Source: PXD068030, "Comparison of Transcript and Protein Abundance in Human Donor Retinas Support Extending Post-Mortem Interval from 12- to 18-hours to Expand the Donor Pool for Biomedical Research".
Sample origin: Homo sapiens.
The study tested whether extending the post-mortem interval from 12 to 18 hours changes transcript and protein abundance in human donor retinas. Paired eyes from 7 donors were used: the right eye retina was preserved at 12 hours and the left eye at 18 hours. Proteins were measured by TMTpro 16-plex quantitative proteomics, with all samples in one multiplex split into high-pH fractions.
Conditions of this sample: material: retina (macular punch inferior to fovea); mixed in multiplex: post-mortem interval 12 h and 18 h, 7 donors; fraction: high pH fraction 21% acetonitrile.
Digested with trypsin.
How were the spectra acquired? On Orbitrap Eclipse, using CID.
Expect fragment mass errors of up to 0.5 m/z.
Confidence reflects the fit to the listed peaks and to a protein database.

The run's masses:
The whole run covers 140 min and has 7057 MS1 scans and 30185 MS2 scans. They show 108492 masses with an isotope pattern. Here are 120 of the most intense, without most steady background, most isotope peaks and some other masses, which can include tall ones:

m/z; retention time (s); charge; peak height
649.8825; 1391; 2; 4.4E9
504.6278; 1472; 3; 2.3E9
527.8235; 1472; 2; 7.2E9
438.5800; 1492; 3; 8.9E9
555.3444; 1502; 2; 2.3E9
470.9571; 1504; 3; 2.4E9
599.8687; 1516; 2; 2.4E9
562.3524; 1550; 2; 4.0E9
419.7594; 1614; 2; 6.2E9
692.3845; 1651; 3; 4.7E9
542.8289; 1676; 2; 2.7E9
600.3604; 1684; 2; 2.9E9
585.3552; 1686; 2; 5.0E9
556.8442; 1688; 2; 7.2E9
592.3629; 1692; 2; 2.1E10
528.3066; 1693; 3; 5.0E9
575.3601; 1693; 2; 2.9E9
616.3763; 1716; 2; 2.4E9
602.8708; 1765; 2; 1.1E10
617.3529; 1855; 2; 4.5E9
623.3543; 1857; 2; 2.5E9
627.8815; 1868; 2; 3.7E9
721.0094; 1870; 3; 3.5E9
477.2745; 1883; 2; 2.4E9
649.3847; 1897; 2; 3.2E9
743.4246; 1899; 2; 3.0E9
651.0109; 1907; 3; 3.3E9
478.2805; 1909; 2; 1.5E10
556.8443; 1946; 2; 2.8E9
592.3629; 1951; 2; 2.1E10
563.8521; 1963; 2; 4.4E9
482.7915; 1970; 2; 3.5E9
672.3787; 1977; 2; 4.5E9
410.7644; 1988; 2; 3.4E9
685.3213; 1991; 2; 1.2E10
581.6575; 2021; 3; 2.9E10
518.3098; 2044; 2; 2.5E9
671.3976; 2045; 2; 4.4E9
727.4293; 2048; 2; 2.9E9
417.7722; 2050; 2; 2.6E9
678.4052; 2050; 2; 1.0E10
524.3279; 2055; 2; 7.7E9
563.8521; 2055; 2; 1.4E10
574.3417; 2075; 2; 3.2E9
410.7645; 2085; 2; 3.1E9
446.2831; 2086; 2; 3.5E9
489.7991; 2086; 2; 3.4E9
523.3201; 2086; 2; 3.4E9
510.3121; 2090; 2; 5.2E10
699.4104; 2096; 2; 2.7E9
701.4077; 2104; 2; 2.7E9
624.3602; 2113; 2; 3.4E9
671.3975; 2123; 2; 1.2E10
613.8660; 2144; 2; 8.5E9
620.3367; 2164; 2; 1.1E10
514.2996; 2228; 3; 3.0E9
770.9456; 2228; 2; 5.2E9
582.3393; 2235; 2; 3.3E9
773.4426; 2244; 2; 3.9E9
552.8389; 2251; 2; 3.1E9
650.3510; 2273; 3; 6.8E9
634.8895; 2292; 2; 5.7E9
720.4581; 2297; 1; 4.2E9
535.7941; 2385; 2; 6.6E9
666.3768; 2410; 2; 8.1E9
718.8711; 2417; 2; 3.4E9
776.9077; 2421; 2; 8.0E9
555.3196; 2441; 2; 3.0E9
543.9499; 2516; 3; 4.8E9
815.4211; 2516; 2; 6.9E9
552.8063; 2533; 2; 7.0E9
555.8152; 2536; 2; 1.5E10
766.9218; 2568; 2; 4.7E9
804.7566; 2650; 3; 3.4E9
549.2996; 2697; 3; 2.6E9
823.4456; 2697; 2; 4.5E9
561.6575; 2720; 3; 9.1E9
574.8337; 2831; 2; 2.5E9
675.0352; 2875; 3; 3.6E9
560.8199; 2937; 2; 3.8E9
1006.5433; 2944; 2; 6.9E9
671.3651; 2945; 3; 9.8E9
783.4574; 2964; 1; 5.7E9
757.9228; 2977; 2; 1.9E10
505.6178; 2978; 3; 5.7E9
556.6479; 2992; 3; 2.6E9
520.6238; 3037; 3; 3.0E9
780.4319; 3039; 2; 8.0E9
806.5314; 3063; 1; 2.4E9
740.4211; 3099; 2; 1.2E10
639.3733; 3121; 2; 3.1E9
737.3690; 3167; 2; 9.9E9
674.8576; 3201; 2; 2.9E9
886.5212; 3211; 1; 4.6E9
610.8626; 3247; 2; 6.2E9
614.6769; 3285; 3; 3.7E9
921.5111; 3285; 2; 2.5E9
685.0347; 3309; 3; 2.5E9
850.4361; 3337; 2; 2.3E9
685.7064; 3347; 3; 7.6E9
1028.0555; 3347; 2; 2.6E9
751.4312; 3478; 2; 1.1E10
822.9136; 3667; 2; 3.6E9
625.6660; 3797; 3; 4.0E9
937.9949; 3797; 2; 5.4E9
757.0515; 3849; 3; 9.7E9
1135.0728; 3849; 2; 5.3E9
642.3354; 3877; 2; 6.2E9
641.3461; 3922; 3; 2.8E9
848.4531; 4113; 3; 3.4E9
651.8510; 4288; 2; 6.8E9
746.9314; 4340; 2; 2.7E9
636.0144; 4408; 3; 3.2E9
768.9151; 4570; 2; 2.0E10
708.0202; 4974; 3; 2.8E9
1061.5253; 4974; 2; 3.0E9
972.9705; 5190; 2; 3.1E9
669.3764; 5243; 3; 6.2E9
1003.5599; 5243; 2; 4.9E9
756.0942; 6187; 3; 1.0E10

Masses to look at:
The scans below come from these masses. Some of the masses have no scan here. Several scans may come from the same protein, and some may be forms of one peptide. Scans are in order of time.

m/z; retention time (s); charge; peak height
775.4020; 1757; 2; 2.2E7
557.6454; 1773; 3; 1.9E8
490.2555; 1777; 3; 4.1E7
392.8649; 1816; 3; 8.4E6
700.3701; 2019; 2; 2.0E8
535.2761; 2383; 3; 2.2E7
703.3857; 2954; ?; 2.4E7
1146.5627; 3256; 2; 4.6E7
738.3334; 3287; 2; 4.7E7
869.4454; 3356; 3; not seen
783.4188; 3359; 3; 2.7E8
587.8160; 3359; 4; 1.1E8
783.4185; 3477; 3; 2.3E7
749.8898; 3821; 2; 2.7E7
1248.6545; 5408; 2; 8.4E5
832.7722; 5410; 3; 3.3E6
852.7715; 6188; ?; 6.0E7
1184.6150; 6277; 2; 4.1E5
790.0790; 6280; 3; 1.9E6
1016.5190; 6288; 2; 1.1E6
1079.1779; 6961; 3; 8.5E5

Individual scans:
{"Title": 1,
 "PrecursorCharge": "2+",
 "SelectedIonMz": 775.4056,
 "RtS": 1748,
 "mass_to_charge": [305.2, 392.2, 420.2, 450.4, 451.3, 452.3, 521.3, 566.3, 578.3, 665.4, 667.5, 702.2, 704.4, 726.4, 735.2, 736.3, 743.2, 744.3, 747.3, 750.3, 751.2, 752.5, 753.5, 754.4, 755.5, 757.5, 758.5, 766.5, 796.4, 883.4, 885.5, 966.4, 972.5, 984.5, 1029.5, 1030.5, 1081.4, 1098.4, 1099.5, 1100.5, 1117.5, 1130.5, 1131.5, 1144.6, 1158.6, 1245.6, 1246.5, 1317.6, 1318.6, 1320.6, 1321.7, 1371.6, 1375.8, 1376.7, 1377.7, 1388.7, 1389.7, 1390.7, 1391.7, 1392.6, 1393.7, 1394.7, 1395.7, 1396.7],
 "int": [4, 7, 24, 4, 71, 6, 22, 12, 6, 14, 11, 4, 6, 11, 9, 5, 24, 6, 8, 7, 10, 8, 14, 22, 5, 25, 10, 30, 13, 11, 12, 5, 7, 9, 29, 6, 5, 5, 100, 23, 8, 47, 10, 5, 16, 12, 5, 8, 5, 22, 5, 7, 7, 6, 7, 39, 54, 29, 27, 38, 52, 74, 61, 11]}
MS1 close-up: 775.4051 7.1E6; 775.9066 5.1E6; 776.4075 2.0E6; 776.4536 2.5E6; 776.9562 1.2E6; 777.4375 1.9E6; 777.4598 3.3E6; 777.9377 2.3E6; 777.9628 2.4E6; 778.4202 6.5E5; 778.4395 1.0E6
Ion assignments:
* 451.3 = y1+ +K[+304.2071]
* 566.3 = y2+ +D
* 667.5 = y3+ +T
* 754.4 = y4+ +S
* 885.5 = y5+ +M
* 972.5 = y6+ +S
* 1029.5 = y7+ +G
* 1158.6 = y8+ +E
* 392.2 = b1+ +[+304.2071]-S
* 521.3 = b2+ +E
* 578.3 = b3+ +G
* 665.4 = b4+ +S
* 796.4 = b5+ +M
* 883.4 = b6+ +S
* 984.5 = b7+ +T
* 1099.5 = b8+ +D
* 966.4 = b7-H2O+
* 1081.4 = b8-H2O+
* 766.5 = precursor-H2O++
* 452.3 = y1+ isotope
* 755.5 = y4+ isotope
* 1030.5 = y7+ isotope
* 1100.5 = b8+ isotope
ID: [+304.2071]-SEGSMSTDK[+304.2071] (0.99)
From: SAFB-like transcription modulator (SLTM, Q9NWH9)

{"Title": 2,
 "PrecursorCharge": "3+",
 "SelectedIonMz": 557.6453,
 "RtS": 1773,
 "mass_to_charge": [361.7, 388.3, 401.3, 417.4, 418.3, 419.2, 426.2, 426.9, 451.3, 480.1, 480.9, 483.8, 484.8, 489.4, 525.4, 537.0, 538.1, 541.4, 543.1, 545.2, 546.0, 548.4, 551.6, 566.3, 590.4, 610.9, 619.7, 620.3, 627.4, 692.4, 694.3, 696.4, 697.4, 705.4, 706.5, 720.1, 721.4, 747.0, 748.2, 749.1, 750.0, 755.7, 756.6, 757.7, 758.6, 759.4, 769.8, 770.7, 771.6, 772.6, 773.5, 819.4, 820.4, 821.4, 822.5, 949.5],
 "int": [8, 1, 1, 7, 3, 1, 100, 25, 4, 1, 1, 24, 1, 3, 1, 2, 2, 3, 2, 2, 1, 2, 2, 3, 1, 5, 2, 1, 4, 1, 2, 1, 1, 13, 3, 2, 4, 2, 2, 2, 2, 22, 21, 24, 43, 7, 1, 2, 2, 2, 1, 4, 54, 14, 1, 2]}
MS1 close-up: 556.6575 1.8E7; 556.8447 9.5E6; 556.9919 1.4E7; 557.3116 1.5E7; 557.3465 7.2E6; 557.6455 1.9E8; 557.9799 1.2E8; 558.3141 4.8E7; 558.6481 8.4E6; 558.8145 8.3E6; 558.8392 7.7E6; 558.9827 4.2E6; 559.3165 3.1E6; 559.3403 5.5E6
Ion assignments:
* 451.3 = y1+ +K[+304.2071]
* 566.3 = y2+ +D
* 361.7 = y3++ +R
* 426.2 = y4++ +E
* 483.8 = y5++ +D
* 541.4 = y6++ +D
* 627.4 = y8++ +AT
* 489.4 = b2+ +[+304.2071]-IA
* 705.4 = b4+ +TD
* 820.4 = b5+ +D
* 949.5 = b6+ +E
* 610.9 = b8++ +RD
* 417.4 = y4-H2O++
* 706.5 = b4+ isotope
* 821.4 = b5+ isotope
ID: [+304.2071]-IATDDERDK[+304.2071] (0.99)
From: Sodium/potassium-transporting ATPase subunit beta-2 (ATP1B2, P14415)

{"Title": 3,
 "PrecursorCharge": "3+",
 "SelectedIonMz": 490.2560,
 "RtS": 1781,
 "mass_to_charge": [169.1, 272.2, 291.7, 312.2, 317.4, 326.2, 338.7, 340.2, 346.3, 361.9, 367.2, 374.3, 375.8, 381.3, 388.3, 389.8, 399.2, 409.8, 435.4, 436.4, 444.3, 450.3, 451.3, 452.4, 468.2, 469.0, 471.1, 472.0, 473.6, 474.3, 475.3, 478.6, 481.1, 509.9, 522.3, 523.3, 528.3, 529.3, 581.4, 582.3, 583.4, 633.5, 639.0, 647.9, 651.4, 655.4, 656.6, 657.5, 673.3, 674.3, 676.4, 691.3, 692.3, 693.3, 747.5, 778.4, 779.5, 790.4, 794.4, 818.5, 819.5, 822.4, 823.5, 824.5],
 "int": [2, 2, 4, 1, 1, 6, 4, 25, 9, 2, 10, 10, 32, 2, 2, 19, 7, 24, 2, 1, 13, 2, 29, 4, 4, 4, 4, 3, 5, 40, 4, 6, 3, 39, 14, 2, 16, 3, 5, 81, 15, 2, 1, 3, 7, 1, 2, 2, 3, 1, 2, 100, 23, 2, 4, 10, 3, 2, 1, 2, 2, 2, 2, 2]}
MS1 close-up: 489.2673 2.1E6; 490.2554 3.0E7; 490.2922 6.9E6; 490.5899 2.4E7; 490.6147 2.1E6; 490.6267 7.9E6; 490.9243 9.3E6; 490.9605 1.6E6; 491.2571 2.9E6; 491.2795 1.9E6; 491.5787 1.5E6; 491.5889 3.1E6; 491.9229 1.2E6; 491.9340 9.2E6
Ion assignments:
* 399.2 = y3+ +SHR
* 528.3 = y4+ +E
* 691.3 = y5+ +Y
* 346.3 = y5++
* 790.4 = y6+ +V
* 444.3 = y7++ +P
* 468.2 = b1+ +[+304.2071]-Y
* 582.3 = b2+ +N
* 340.2 = b3++ +P
* 778.4 = b4+ +V
* 389.8 = b4++
* 647.9 = b8++
* 673.3 = y5-H2O+
* 651.4 = a3+
* 529.3 = y4+ isotope
* 583.4 = b2+ isotope
* 674.3 = y5-H2O+ isotope
* 692.3 = y5+ isotope
* 779.5 = b4+ isotope
ID: [+304.2071]-YNPVYESHR (0.99)
From: Interphotoreceptor matrix proteoglycan 2 (IMPG2, Q9BZV3)

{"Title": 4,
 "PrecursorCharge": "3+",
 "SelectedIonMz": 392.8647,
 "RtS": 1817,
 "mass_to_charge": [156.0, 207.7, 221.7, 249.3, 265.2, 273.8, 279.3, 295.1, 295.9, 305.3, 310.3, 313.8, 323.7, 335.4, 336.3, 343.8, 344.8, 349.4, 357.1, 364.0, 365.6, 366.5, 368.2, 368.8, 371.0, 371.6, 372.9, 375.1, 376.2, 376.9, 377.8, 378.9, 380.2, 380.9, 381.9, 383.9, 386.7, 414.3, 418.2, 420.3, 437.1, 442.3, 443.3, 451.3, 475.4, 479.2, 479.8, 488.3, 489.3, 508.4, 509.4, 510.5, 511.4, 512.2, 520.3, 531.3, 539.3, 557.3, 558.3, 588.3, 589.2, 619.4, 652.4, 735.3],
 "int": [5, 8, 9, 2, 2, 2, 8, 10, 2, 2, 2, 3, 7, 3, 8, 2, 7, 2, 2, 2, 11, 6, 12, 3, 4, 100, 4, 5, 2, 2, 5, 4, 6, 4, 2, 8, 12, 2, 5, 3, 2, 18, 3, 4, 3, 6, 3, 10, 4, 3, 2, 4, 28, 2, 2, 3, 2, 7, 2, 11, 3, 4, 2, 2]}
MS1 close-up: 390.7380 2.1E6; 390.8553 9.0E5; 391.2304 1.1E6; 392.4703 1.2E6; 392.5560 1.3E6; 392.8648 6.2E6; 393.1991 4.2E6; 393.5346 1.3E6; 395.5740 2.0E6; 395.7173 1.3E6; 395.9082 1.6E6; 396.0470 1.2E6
Ion assignments:
* 156.0 = y1+ +H
* 418.2 = y3+ +FD
* 531.3 = y4+ +L
* 588.3 = y5+ +G
* 735.3 = y6+ +M[+15.9949]
* 368.2 = y6++
* 442.3 = b1+ +[+304.2071]-H
* 221.7 = b1++
* 511.4 = b6++
* 371.6 = b4-H2O++
* 414.3 = a1+
* 443.3 = b1+ isotope
ID: [+304.2071]-HM[+15.9949]GLFDH (0.95)
From: Isocitrate dehydrogenase [NAD] subunit alpha, mitochondrial (IDH3A, P50213)

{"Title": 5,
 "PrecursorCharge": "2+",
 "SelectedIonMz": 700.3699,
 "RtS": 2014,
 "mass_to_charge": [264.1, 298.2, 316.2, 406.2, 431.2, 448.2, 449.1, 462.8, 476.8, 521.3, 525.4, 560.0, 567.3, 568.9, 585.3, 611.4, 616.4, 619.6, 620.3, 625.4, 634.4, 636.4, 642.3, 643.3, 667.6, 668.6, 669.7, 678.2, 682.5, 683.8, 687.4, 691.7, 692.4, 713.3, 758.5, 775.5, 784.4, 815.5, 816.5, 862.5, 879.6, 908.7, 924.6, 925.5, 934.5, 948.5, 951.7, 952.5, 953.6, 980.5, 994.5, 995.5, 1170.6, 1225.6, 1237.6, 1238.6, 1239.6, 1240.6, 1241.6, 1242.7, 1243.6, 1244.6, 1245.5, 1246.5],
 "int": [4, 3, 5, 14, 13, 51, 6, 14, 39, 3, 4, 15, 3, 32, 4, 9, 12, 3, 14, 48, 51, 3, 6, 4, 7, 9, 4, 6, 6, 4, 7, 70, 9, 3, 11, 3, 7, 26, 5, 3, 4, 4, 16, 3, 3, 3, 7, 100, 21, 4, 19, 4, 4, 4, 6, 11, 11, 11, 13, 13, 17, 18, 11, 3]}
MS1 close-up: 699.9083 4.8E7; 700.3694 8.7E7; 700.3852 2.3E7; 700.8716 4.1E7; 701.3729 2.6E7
Ion assignments:
* 264.1 = y2+ +MN
* 448.2 = y4+ +PS
* 585.3 = y5+ +H
* 642.3 = y6+ +G
* 713.3 = y7+ +A
* 784.4 = y8+ +A
* 994.5 = y10+ +PI
* 406.2 = b1+ +[+304.2071]-T
* 616.4 = b3+ +PI
* 687.4 = b4+ +A
* 758.5 = b5+ +A
* 815.5 = b6+ +G
* 952.5 = b7+ +H
* 476.8 = b7++
* 568.9 = b9++ +PS
* 634.4 = b10++ +M
* 431.2 = y4-NH3+
* 567.3 = y5-H2O+
* 879.6 = y9-H2O+
* 934.5 = b7-H2O+
* 924.6 = a7+
* 691.7 = precursor-H2O++
* 449.1 = y4+ isotope
* 816.5 = b6+ isotope
* 953.6 = b7+ isotope
* 995.5 = y10+ isotope
ID: [+304.2071]-TPIAAGHPSMN (0.99)
From: Isocitrate dehydrogenase [NAD] subunit alpha, mitochondrial (IDH3A, P50213)

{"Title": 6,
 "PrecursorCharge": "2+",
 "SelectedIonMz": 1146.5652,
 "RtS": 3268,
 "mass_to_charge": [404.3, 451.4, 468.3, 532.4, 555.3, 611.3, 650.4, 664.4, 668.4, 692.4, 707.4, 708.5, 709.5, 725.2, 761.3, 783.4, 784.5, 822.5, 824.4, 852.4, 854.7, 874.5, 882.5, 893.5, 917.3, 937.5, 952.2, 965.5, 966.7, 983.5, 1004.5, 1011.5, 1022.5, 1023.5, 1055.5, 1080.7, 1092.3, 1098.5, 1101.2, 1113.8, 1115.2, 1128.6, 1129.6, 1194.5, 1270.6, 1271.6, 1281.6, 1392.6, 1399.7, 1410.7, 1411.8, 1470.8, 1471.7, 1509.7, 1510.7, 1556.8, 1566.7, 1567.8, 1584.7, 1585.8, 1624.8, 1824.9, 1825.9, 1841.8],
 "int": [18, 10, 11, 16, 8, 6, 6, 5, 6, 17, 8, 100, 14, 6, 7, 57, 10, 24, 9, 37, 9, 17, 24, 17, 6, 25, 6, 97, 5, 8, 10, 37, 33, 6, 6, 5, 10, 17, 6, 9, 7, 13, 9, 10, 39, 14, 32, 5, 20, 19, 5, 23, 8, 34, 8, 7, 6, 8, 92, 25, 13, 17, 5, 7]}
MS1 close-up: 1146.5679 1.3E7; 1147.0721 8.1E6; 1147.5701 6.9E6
Ion assignments:
* 451.4 = y1+ +K[+304.2071]
* 611.3 = y2+ +C[+57.0215]
* 708.5 = y3+ +P
* 822.5 = y4+ +N
* 893.5 = y5+ +A
* 1022.5 = y6+ +E
* 1194.5 = y8+ +GD
* 1281.6 = y9+ +S
* 1410.7 = y10+ +E
* 1509.7 = y11+ +V
* 1624.8 = y12+ +D
* 1824.9 = y14+ +SL
* 468.3 = b1+ +[+304.2071]-Y
* 555.3 = b2+ +S
* 668.4 = b3+ +L
* 783.4 = b4+ +D
* 882.5 = b5+ +V
* 1011.5 = b6+ +E
* 1098.5 = b7+ +S
* 1270.6 = b9+ +GD
* 1399.7 = b10+ +E
* 1470.8 = b11+ +A
* 1584.7 = b12+ +N
* 1841.8 = b14+ +PC[+57.0215]
* 1004.5 = y6-H2O+
* 1392.6 = y10-H2O+
* 650.4 = b3-H2O+
* 1080.7 = b7-H2O+
* 1566.7 = b12-H2O+
* 1567.8 = b12-NH3+
* 983.5 = a6+
* 1556.8 = a12+
* 709.5 = y3+ isotope
* 784.5 = b4+ isotope
* 1023.5 = y6+ isotope
* 1271.6 = b9+ isotope
* 1411.8 = y10+ isotope
* 1471.7 = b11+ isotope
* 1510.7 = y11+ isotope
* 1585.8 = b12+ isotope
* 1825.9 = y14+ isotope
ID: [+304.2071]-YSLDVESGDEANPC[+57.0215]K[+304.2071] (0.99)
From: Interphotoreceptor matrix proteoglycan 2 (IMPG2, Q9BZV3)

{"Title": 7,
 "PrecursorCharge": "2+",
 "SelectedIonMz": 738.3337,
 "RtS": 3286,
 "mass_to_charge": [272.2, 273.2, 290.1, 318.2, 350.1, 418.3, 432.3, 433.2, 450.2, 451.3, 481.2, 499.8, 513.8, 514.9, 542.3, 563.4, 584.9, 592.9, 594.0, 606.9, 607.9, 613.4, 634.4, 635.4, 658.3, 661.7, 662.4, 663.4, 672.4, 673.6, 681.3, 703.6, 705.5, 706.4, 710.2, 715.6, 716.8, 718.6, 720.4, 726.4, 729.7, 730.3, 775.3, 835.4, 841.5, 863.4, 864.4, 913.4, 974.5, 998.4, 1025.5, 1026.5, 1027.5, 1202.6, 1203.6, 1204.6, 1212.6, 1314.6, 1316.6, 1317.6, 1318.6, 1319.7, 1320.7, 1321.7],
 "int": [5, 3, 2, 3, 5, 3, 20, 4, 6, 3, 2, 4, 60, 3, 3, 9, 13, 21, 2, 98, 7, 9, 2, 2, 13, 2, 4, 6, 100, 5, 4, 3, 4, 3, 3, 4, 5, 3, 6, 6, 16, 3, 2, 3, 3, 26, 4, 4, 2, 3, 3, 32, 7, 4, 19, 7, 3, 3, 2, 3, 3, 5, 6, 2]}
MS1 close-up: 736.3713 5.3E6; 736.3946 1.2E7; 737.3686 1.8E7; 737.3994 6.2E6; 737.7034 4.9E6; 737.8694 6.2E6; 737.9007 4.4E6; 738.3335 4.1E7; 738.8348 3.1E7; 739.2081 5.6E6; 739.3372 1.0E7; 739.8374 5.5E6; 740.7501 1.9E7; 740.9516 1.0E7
Ion assignments:
* 450.2 = y3+ +WMN
* 613.4 = y4+ +Y
* 913.4 = y6+ +YH
* 563.4 = b2+ +[+304.2071]-EE
* 726.4 = b3+ +Y
* 863.4 = b4+ +H
* 1026.5 = b5+ +Y
* 513.8 = b5++
* 1212.6 = b6+ +W
* 606.9 = b6++
* 672.4 = b7++ +M
* 835.4 = a4+
* 432.3 = b4++ or y3-H2O+
* 729.7 = precursor-H2O++
* 864.4 = b4+ isotope
* 1027.5 = b5+ isotope
ID: [+304.2071]-EEYHYWMN (0.99)
From: Interphotoreceptor matrix proteoglycan 2 (IMPG2, Q9BZV3)

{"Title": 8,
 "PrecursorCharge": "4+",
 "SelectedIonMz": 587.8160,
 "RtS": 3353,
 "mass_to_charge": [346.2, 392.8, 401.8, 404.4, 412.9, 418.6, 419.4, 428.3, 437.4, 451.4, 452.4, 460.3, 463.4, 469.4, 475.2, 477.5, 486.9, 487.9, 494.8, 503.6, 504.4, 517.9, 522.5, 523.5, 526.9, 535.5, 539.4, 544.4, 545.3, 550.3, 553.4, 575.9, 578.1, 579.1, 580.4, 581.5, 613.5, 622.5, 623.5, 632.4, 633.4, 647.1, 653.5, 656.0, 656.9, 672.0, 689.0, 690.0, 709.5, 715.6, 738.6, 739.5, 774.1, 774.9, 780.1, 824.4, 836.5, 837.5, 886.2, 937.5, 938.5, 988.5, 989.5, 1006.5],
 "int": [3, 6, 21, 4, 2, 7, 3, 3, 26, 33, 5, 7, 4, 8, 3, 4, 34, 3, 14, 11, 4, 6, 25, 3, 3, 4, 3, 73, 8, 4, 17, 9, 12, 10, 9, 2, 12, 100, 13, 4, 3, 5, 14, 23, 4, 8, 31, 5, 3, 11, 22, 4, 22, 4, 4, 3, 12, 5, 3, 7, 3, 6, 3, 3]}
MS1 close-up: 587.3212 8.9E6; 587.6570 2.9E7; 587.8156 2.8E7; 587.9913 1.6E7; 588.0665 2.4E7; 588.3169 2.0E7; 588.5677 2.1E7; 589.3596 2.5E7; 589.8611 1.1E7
Ion assignments:
* 451.4 = y1+ +K[+304.2071]
* 401.8 = y4++ +N[+0.9840]HV
* 437.4 = y5++ +A
* 486.9 = y6++ +V
* 522.5 = y7++ +A
* 622.5 = y9++ +AE
* 672.0 = y10++ +V
* 715.6 = y11++ +S
* 780.1 = y12++ +E
* 1006.5 = b6+
* 653.5 = b9++ +VAE
* 689.0 = b10++ +A
* 738.6 = b11++ +V
* 774.1 = b12++ +A
* 613.5 = y9-H2O++
* 988.5 = b6-H2O+
* 578.1 = b2+ or y8-H2O++
* 452.4 = y1+ isotope
* 989.5 = b6-H2O+ isotope
ID: [+304.2071]-IC[+57.0215]PDESVAEAVAN[+0.9840]HVK[+304.2071] (0.95)
From: Interphotoreceptor matrix proteoglycan 2 (IMPG2, Q9BZV3)

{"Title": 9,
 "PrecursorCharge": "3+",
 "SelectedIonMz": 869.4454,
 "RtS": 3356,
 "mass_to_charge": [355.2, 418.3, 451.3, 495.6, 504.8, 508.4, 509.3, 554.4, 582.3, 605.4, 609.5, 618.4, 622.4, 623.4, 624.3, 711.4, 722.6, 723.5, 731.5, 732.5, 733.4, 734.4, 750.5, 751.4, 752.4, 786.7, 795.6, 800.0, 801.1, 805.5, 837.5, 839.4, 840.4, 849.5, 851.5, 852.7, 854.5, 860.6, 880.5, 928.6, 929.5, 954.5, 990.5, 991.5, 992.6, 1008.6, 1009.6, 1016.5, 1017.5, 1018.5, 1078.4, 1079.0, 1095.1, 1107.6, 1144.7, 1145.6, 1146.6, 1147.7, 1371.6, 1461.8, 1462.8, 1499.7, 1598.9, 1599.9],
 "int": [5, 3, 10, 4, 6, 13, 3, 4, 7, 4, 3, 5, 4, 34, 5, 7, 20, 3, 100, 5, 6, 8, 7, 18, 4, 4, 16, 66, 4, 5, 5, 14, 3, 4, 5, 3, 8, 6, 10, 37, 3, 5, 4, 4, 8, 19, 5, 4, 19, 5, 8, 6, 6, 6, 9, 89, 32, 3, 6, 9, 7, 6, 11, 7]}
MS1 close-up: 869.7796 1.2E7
Ion assignments:
* 451.3 = y1+ +K[+304.2071]
* 508.4 = y2+ +G
* 623.4 = y3+ +N[+0.9840]
* 751.4 = y4+ +Q
* 880.5 = y5+ +E
* 1008.6 = y6+ +Q
* 504.8 = y6++
* 1107.6 = y7+ +V
* 554.4 = y7++
* 618.4 = y8++ +Q
* 1461.8 = y10+ +PE
* 731.5 = y10++
* 795.6 = y11++ +Q
* 1095.1 = y16++
* 418.3 = b1+ +[+304.2071]-I
* 854.5 = b5+
* 1017.5 = b6+ +Y
* 1145.6 = b7+ +Q
* 1371.6 = b9+ +PE
* 1499.7 = b10+ +Q
* 750.5 = b10++
* 1598.9 = b11+ +V
* 800.0 = b11++
* 928.6 = b13++ +QE
* 992.6 = b14++ +Q
* 605.4 = y3-H2O+
* 733.4 = y4-H2O+
* 734.4 = y4-NH3+
* 990.5 = y6-H2O+
* 722.6 = y10-H2O++
* 509.3 = y2+ isotope
* 624.3 = y3+ isotope
* 752.4 = y4+ isotope
* 1009.6 = y6+ isotope
* 1018.5 = b6+ isotope
* 1146.6 = b7+ isotope
* 1462.8 = y10+ isotope
* 1599.9 = b11+ isotope
ID: [+304.2071]-IGTDYYQPEQVQEQN[+0.9840]GK[+304.2071] (0.98)
From: Interphotoreceptor matrix proteoglycan 2 (IMPG2, Q9BZV3)

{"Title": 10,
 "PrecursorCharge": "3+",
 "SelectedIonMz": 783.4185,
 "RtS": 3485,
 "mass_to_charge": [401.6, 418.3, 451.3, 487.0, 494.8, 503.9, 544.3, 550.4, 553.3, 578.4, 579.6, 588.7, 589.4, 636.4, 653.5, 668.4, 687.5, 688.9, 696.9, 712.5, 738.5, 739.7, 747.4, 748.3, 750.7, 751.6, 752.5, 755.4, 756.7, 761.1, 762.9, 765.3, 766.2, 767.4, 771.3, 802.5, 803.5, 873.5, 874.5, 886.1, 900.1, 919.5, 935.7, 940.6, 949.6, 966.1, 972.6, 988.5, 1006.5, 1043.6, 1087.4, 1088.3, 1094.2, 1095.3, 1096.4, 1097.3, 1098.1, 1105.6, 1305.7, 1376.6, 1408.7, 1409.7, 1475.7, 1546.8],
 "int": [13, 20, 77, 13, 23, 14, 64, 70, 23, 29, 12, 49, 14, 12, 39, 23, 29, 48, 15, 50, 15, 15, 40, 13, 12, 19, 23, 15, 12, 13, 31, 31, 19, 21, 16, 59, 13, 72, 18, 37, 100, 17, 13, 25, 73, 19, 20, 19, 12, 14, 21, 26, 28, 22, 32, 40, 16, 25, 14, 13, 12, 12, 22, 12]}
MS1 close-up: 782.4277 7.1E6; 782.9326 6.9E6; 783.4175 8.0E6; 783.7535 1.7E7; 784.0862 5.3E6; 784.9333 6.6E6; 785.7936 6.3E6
The same neutral mass as scan 8, at another charge, but 2 min later. Shared peaks include scan 8's b6+, b9++, b10++, b11++, y1+ and y6++.
Ion assignments:
* 451.3 = y1+ +K[+304.2071]
* 550.4 = y2+ +V
* 687.5 = y3+ +H
* 802.5 = y4+ +N[+0.9840]
* 873.5 = y5+ +A
* 972.6 = y6+ +V
* 487.0 = y6++
* 1043.6 = y7+ +A
* 886.1 = y14++
* 966.1 = y15++ +C[+57.0215]
* 418.3 = b1+ +[+304.2071]-I
* 578.4 = b2+ +C[+57.0215]
* 919.5 = b5+ +PDE
* 1006.5 = b6+ +S
* 503.9 = b6++
* 1105.6 = b7+ +V
* 588.7 = b8++ +A
* 1305.7 = b9+ +E
* 653.5 = b9++
* 1376.6 = b10+ +A
* 688.9 = b10++
* 1475.7 = b11+ +V
* 738.5 = b11++
* 1546.8 = b12+ +A
* 900.1 = b14++ +N[+0.9840]H
* 949.6 = b15++ +V
* 988.5 = b6-H2O+
* 940.6 = b15-H2O++
* 579.6 = b2+ isotope
* 803.5 = y4+ isotope
* 874.5 = y5+ isotope
ID: [+304.2071]-IC[+57.0215]PDESVAEAVAN[+0.9840]HVK[+304.2071] (0.99)
From: Interphotoreceptor matrix proteoglycan 2 (IMPG2, Q9BZV3)

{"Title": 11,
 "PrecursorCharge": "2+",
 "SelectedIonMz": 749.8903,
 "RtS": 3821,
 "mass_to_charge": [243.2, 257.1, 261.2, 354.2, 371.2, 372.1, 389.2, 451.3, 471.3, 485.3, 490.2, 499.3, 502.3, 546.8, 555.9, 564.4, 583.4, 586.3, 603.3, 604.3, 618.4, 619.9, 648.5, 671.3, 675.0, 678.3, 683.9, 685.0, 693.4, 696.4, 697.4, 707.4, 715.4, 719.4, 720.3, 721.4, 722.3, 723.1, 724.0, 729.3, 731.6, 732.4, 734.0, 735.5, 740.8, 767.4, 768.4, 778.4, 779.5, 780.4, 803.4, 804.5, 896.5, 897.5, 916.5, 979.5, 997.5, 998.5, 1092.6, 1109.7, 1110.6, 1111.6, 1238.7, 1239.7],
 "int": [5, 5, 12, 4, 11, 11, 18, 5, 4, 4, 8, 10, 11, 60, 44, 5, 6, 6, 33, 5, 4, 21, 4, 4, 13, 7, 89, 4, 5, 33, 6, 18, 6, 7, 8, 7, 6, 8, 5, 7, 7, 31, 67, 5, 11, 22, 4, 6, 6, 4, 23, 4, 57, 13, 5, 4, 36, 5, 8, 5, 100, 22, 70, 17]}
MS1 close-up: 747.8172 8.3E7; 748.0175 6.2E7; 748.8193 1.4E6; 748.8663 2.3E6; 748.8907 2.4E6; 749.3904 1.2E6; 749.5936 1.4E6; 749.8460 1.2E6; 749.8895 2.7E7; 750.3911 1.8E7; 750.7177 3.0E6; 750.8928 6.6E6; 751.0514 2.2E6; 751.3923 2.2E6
Ion assignments:
* 261.2 = y2+ +QN
* 389.2 = y3+ +Q
* 502.3 = y4+ +L
* 603.3 = y5+ +T
* 732.4 = y6+ +E
* 803.4 = y7+ +A
* 916.5 = y8+ +I
* 583.4 = b2+ +[+304.2071]-DY
* 696.4 = b3+ +I
* 767.4 = b4+ +A
* 896.5 = b5+ +E
* 997.5 = b6+ +T
* 1110.6 = b7+ +L
* 1238.7 = b8+ +Q
* 243.2 = y2-H2O+
* 371.2 = y3-H2O+
* 372.1 = y3-NH3+
* 485.3 = y4-NH3+
* 586.3 = y5-NH3+
* 715.4 = y6-NH3+
* 678.3 = b3-H2O+
* 979.5 = b6-H2O+
* 1092.6 = b7-H2O+
* 740.8 = precursor-H2O++
* 604.3 = y5+ isotope
* 697.4 = b3+ isotope
* 768.4 = b4+ isotope
* 804.5 = y7+ isotope
* 897.5 = b5+ isotope
* 998.5 = b6+ isotope
* 1111.6 = b7+ isotope
* 1239.7 = b8+ isotope
ID: [+304.2071]-DYIAETLQQN (0.99)
From: Interphotoreceptor matrix proteoglycan 2 (IMPG2, Q9BZV3)

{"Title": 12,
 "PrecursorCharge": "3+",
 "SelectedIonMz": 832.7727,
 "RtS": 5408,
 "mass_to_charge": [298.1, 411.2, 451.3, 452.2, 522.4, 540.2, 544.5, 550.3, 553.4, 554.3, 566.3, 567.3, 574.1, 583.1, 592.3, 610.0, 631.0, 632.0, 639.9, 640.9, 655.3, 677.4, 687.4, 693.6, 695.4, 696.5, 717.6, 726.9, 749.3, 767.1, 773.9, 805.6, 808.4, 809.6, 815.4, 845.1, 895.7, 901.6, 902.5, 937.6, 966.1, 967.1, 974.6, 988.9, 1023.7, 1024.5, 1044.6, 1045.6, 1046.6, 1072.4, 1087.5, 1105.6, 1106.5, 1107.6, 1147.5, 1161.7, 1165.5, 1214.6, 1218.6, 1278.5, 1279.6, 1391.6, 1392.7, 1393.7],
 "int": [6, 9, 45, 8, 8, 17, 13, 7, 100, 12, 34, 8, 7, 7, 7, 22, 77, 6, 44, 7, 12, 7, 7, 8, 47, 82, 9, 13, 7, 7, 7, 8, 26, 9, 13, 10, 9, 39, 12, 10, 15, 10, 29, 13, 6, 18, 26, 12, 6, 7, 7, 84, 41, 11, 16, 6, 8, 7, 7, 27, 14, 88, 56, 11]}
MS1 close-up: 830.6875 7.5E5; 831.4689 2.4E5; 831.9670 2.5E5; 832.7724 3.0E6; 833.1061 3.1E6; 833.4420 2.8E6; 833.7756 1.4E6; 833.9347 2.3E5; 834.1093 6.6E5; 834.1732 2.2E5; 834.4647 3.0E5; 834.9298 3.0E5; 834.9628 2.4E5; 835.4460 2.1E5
Ion assignments:
* 451.3 = y1+ +K[+304.2071]
* 566.3 = y2+ +D
* 695.4 = y3+ +E
* 808.4 = y4+ +I
* 937.6 = y5+ +E
* 1105.6 = y7+ +PA
* 553.4 = y7++
* 1218.6 = y8+ +L
* 610.0 = y8++
* 1165.5 = b7+
* 1278.5 = b8+ +L
* 639.9 = b8++
* 1391.6 = b9+ +L
* 696.5 = b9++
* 845.1 = b12++ +PAE
* 901.6 = b13++ +I
* 966.1 = b14++ +E
* 1023.7 = b15++ +D
* 677.4 = y3-H2O+
* 1087.5 = y7-H2O+
* 1147.5 = b7-H2O+
* 631.0 = b8-H2O++
* 687.4 = b9-H2O++
* 452.2 = y1+ isotope
* 567.3 = y2+ isotope
* 1106.5 = y7+ isotope
* 1279.6 = b8+ isotope
* 1392.7 = b9+ isotope
ID: [+304.2071]-WLEDDDSLLPAEIEDK[+304.2071] (0.99)
From: Interphotoreceptor matrix proteoglycan 2 (IMPG2, Q9BZV3)

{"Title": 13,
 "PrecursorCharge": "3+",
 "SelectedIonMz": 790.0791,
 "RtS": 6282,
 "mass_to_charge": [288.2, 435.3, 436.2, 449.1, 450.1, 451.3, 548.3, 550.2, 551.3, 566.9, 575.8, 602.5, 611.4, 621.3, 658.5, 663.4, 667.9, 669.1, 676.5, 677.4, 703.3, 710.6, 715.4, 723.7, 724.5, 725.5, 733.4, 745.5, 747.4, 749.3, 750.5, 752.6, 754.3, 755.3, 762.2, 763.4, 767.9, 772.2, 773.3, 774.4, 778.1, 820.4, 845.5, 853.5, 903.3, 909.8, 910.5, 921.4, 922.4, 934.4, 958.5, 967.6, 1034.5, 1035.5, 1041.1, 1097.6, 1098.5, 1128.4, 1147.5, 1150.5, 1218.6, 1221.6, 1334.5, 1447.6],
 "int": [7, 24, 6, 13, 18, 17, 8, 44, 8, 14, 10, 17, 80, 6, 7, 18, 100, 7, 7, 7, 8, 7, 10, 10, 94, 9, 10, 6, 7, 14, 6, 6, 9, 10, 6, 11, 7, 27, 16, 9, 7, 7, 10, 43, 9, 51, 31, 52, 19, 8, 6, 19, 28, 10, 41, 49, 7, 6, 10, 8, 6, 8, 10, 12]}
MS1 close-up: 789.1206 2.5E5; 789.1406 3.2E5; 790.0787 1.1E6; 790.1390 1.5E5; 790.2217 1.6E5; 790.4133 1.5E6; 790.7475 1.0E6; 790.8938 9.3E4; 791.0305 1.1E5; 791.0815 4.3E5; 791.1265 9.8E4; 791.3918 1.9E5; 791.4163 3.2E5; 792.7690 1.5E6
Ion assignments:
* 288.2 = y2+ +LR
* 435.3 = y3+ +F
* 550.2 = y4+ +D
* 663.4 = y5+ +I
* 921.4 = y7+ +Q[+0.9840]E
* 1034.5 = y8+ +I
* 1147.5 = y9+ +L
* 1218.6 = y10+ +A
* 749.3 = b4+
* 820.4 = b5+ +A
* 934.4 = b6+ +N
* 1150.5 = b8+ +SE
* 575.8 = b8++
* 1221.6 = b9+ +A
* 611.4 = b9++
* 1334.5 = b10+ +L
* 667.9 = b10++
* 1447.6 = b11+ +I
* 724.5 = b11++
* 853.5 = b13++ +Q[+0.9840]E
* 909.8 = b14++ +I
* 967.6 = b15++ +D
* 1041.1 = b16++ +F
* 1097.6 = b17++ +L
* 903.3 = y7-H2O+
* 602.5 = b9-H2O++
* 715.4 = b11-H2O++
* 958.5 = b15-H2O++
* 436.2 = y3+ isotope
* 551.3 = y4+ isotope
* 922.4 = y7+ isotope
* 1035.5 = y8+ isotope
ID: [+304.2071]-SDLEANSEALIQ[+0.9840]EIDFLR (0.98)

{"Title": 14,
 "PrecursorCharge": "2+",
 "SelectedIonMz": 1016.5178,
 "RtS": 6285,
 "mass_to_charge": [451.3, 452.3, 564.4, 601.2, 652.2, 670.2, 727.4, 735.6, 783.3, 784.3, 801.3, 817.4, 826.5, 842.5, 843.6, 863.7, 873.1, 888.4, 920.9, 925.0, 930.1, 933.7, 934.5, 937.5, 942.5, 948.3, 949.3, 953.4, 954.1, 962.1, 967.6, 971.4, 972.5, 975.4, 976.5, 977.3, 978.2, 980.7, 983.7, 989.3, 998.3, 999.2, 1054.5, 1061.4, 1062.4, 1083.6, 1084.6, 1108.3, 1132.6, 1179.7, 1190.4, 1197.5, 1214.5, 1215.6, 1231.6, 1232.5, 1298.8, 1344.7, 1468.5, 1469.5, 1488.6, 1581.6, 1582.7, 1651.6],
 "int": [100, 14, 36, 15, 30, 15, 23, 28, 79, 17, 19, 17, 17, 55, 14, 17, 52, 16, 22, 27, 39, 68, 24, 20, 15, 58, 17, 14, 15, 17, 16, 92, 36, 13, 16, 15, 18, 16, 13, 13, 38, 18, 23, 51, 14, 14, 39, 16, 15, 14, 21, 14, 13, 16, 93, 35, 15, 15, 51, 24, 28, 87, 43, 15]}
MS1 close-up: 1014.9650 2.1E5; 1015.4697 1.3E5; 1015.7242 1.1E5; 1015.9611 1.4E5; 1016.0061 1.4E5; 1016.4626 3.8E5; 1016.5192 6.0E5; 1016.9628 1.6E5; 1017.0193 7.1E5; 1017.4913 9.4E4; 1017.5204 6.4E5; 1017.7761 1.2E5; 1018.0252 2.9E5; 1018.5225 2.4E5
Ion assignments:
* 451.3 = y1+ +K[+304.2071]
* 564.4 = y2+ +L
* 727.4 = y3+ +Y
* 842.5 = y4+ +D
* 971.4 = y5+ +E
* 1084.6 = y6+ +I
* 1231.6 = y7+ +F
* 1344.7 = y8+ +I
* 873.1 = y12++
* 930.1 = y13++ +N
* 601.2 = b5+
* 801.3 = b7+ +SI
* 948.3 = b8+ +F
* 1061.4 = b9+ +I
* 1190.4 = b10+ +E
* 1468.5 = b12+ +DY
* 1581.6 = b13+ +L
* 953.4 = y5-H2O+
* 670.2 = b6-H2O+
* 783.3 = b7-H2O+
* 452.3 = y1+ isotope
* 843.6 = y4+ isotope
* 949.3 = b8+ isotope
* 972.5 = y5+ isotope
* 1062.4 = b9+ isotope
* 1232.5 = y7+ isotope
* 1469.5 = b12+ isotope
* 1582.7 = b13+ isotope
ID: [+42.0106]-MNPESSIFIEDYLK[+304.2071] (0.99)
From: Apolipoprotein L2 (APOL2, Q9BQE5)

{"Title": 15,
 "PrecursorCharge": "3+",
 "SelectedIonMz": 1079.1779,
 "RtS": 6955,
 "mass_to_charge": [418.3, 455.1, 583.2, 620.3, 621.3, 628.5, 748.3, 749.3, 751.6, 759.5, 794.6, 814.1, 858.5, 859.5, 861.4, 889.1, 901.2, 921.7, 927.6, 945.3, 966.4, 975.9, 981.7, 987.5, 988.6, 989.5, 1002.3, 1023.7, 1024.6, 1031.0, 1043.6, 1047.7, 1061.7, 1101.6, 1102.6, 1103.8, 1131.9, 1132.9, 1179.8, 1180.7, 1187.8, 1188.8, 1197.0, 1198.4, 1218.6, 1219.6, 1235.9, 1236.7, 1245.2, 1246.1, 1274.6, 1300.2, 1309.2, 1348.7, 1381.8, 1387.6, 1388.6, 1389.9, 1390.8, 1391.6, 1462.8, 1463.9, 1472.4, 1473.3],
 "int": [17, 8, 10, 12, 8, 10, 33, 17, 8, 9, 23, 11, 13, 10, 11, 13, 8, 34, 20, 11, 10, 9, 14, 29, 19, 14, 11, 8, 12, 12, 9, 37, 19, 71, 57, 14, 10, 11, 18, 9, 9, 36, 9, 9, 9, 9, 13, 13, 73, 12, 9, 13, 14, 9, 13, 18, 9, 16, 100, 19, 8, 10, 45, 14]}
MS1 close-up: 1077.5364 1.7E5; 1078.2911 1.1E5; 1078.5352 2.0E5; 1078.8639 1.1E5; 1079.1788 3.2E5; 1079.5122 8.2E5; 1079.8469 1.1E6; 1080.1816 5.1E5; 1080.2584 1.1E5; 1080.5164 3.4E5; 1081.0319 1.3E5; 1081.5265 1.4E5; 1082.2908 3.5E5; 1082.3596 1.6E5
Ion assignments:
* 620.3 = y4+
* 748.3 = y5+ +Q
* 861.4 = y6+ +I
* 1218.6 = y9+ +EDL
* 418.3 = b1+ +[+304.2071]-L
* 759.5 = b4+ +PDE
* 858.5 = b5+ +V
* 987.5 = b6+ +E
* 1101.6 = b7+ +N
* 794.6 = b12++
* 945.3 = b15++ +GML
* 1131.9 = b18++ +EED
* 814.1 = b13-H2O++
* 1462.8 = b23-H2O++
* 749.3 = y5+ isotope
* 988.6 = b6+ isotope
* 1102.6 = b7+ isotope
ID: [+304.2071]-LPDEVENPGMNSGMLEEDLIQYYQF (0.90)
From: Protein sel-1 homolog 1 (SEL1L, Q9UBV2)

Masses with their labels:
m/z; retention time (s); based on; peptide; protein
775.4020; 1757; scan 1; [+304.2071]-SEGSMSTDK[+304.2071]; SLTM
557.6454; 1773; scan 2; [+304.2071]-IATDDERDK[+304.2071]; ATP1B2
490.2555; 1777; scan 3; [+304.2071]-YNPVYESHR; IMPG2
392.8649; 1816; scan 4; [+304.2071]-HM[+15.9949]GLFDH; IDH3A
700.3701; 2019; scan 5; [+304.2071]-TPIAAGHPSMN; IDH3A
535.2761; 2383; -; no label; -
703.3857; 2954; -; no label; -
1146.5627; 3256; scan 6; [+304.2071]-YSLDVESGDEANPC[+57.0215]K[+304.2071]; IMPG2
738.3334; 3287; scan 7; [+304.2071]-EEYHYWMN; IMPG2
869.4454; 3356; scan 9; [+304.2071]-IGTDYYQPEQVQEQN[+0.9840]GK[+304.2071]; IMPG2
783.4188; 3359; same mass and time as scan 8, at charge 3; [+304.2071]-IC[+57.0215]PDESVAEAVAN[+0.9840]HVK[+304.2071]; IMPG2
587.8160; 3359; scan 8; [+304.2071]-IC[+57.0215]PDESVAEAVAN[+0.9840]HVK[+304.2071]; IMPG2
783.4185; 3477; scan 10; [+304.2071]-IC[+57.0215]PDESVAEAVAN[+0.9840]HVK[+304.2071]; IMPG2
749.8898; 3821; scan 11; [+304.2071]-DYIAETLQQN; IMPG2
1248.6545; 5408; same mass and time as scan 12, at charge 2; [+304.2071]-WLEDDDSLLPAEIEDK[+304.2071]; IMPG2
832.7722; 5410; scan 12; [+304.2071]-WLEDDDSLLPAEIEDK[+304.2071]; IMPG2
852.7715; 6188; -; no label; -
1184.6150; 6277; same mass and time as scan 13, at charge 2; [+304.2071]-SDLEANSEALIQ[+0.9840]EIDFLR; -
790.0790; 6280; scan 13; [+304.2071]-SDLEANSEALIQ[+0.9840]EIDFLR; -
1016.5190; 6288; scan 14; [+42.0106]-MNPESSIFIEDYLK[+304.2071]; APOL2
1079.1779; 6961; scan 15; [+304.2071]-LPDEVENPGMNSGMLEEDLIQYYQF; SEL1L

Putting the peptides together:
- Scans 3, 6, 7, 8, 9, 10, 11 and 12: 7 peptides of Interphotoreceptor matrix proteoglycan 2 (IMPG2, Q9BZV3). These scans cover residues 91-106, 132-139, 356-365, 632-647, 845-861, 1001-1015 and 1159-1167 of its 1241 residues.
- Scans 4 and 5: 2 peptides of Isocitrate dehydrogenase [NAD] subunit alpha, mitochondrial (IDH3A, P50213). These scans cover residues 101-111 and 317-323 of its 366 residues.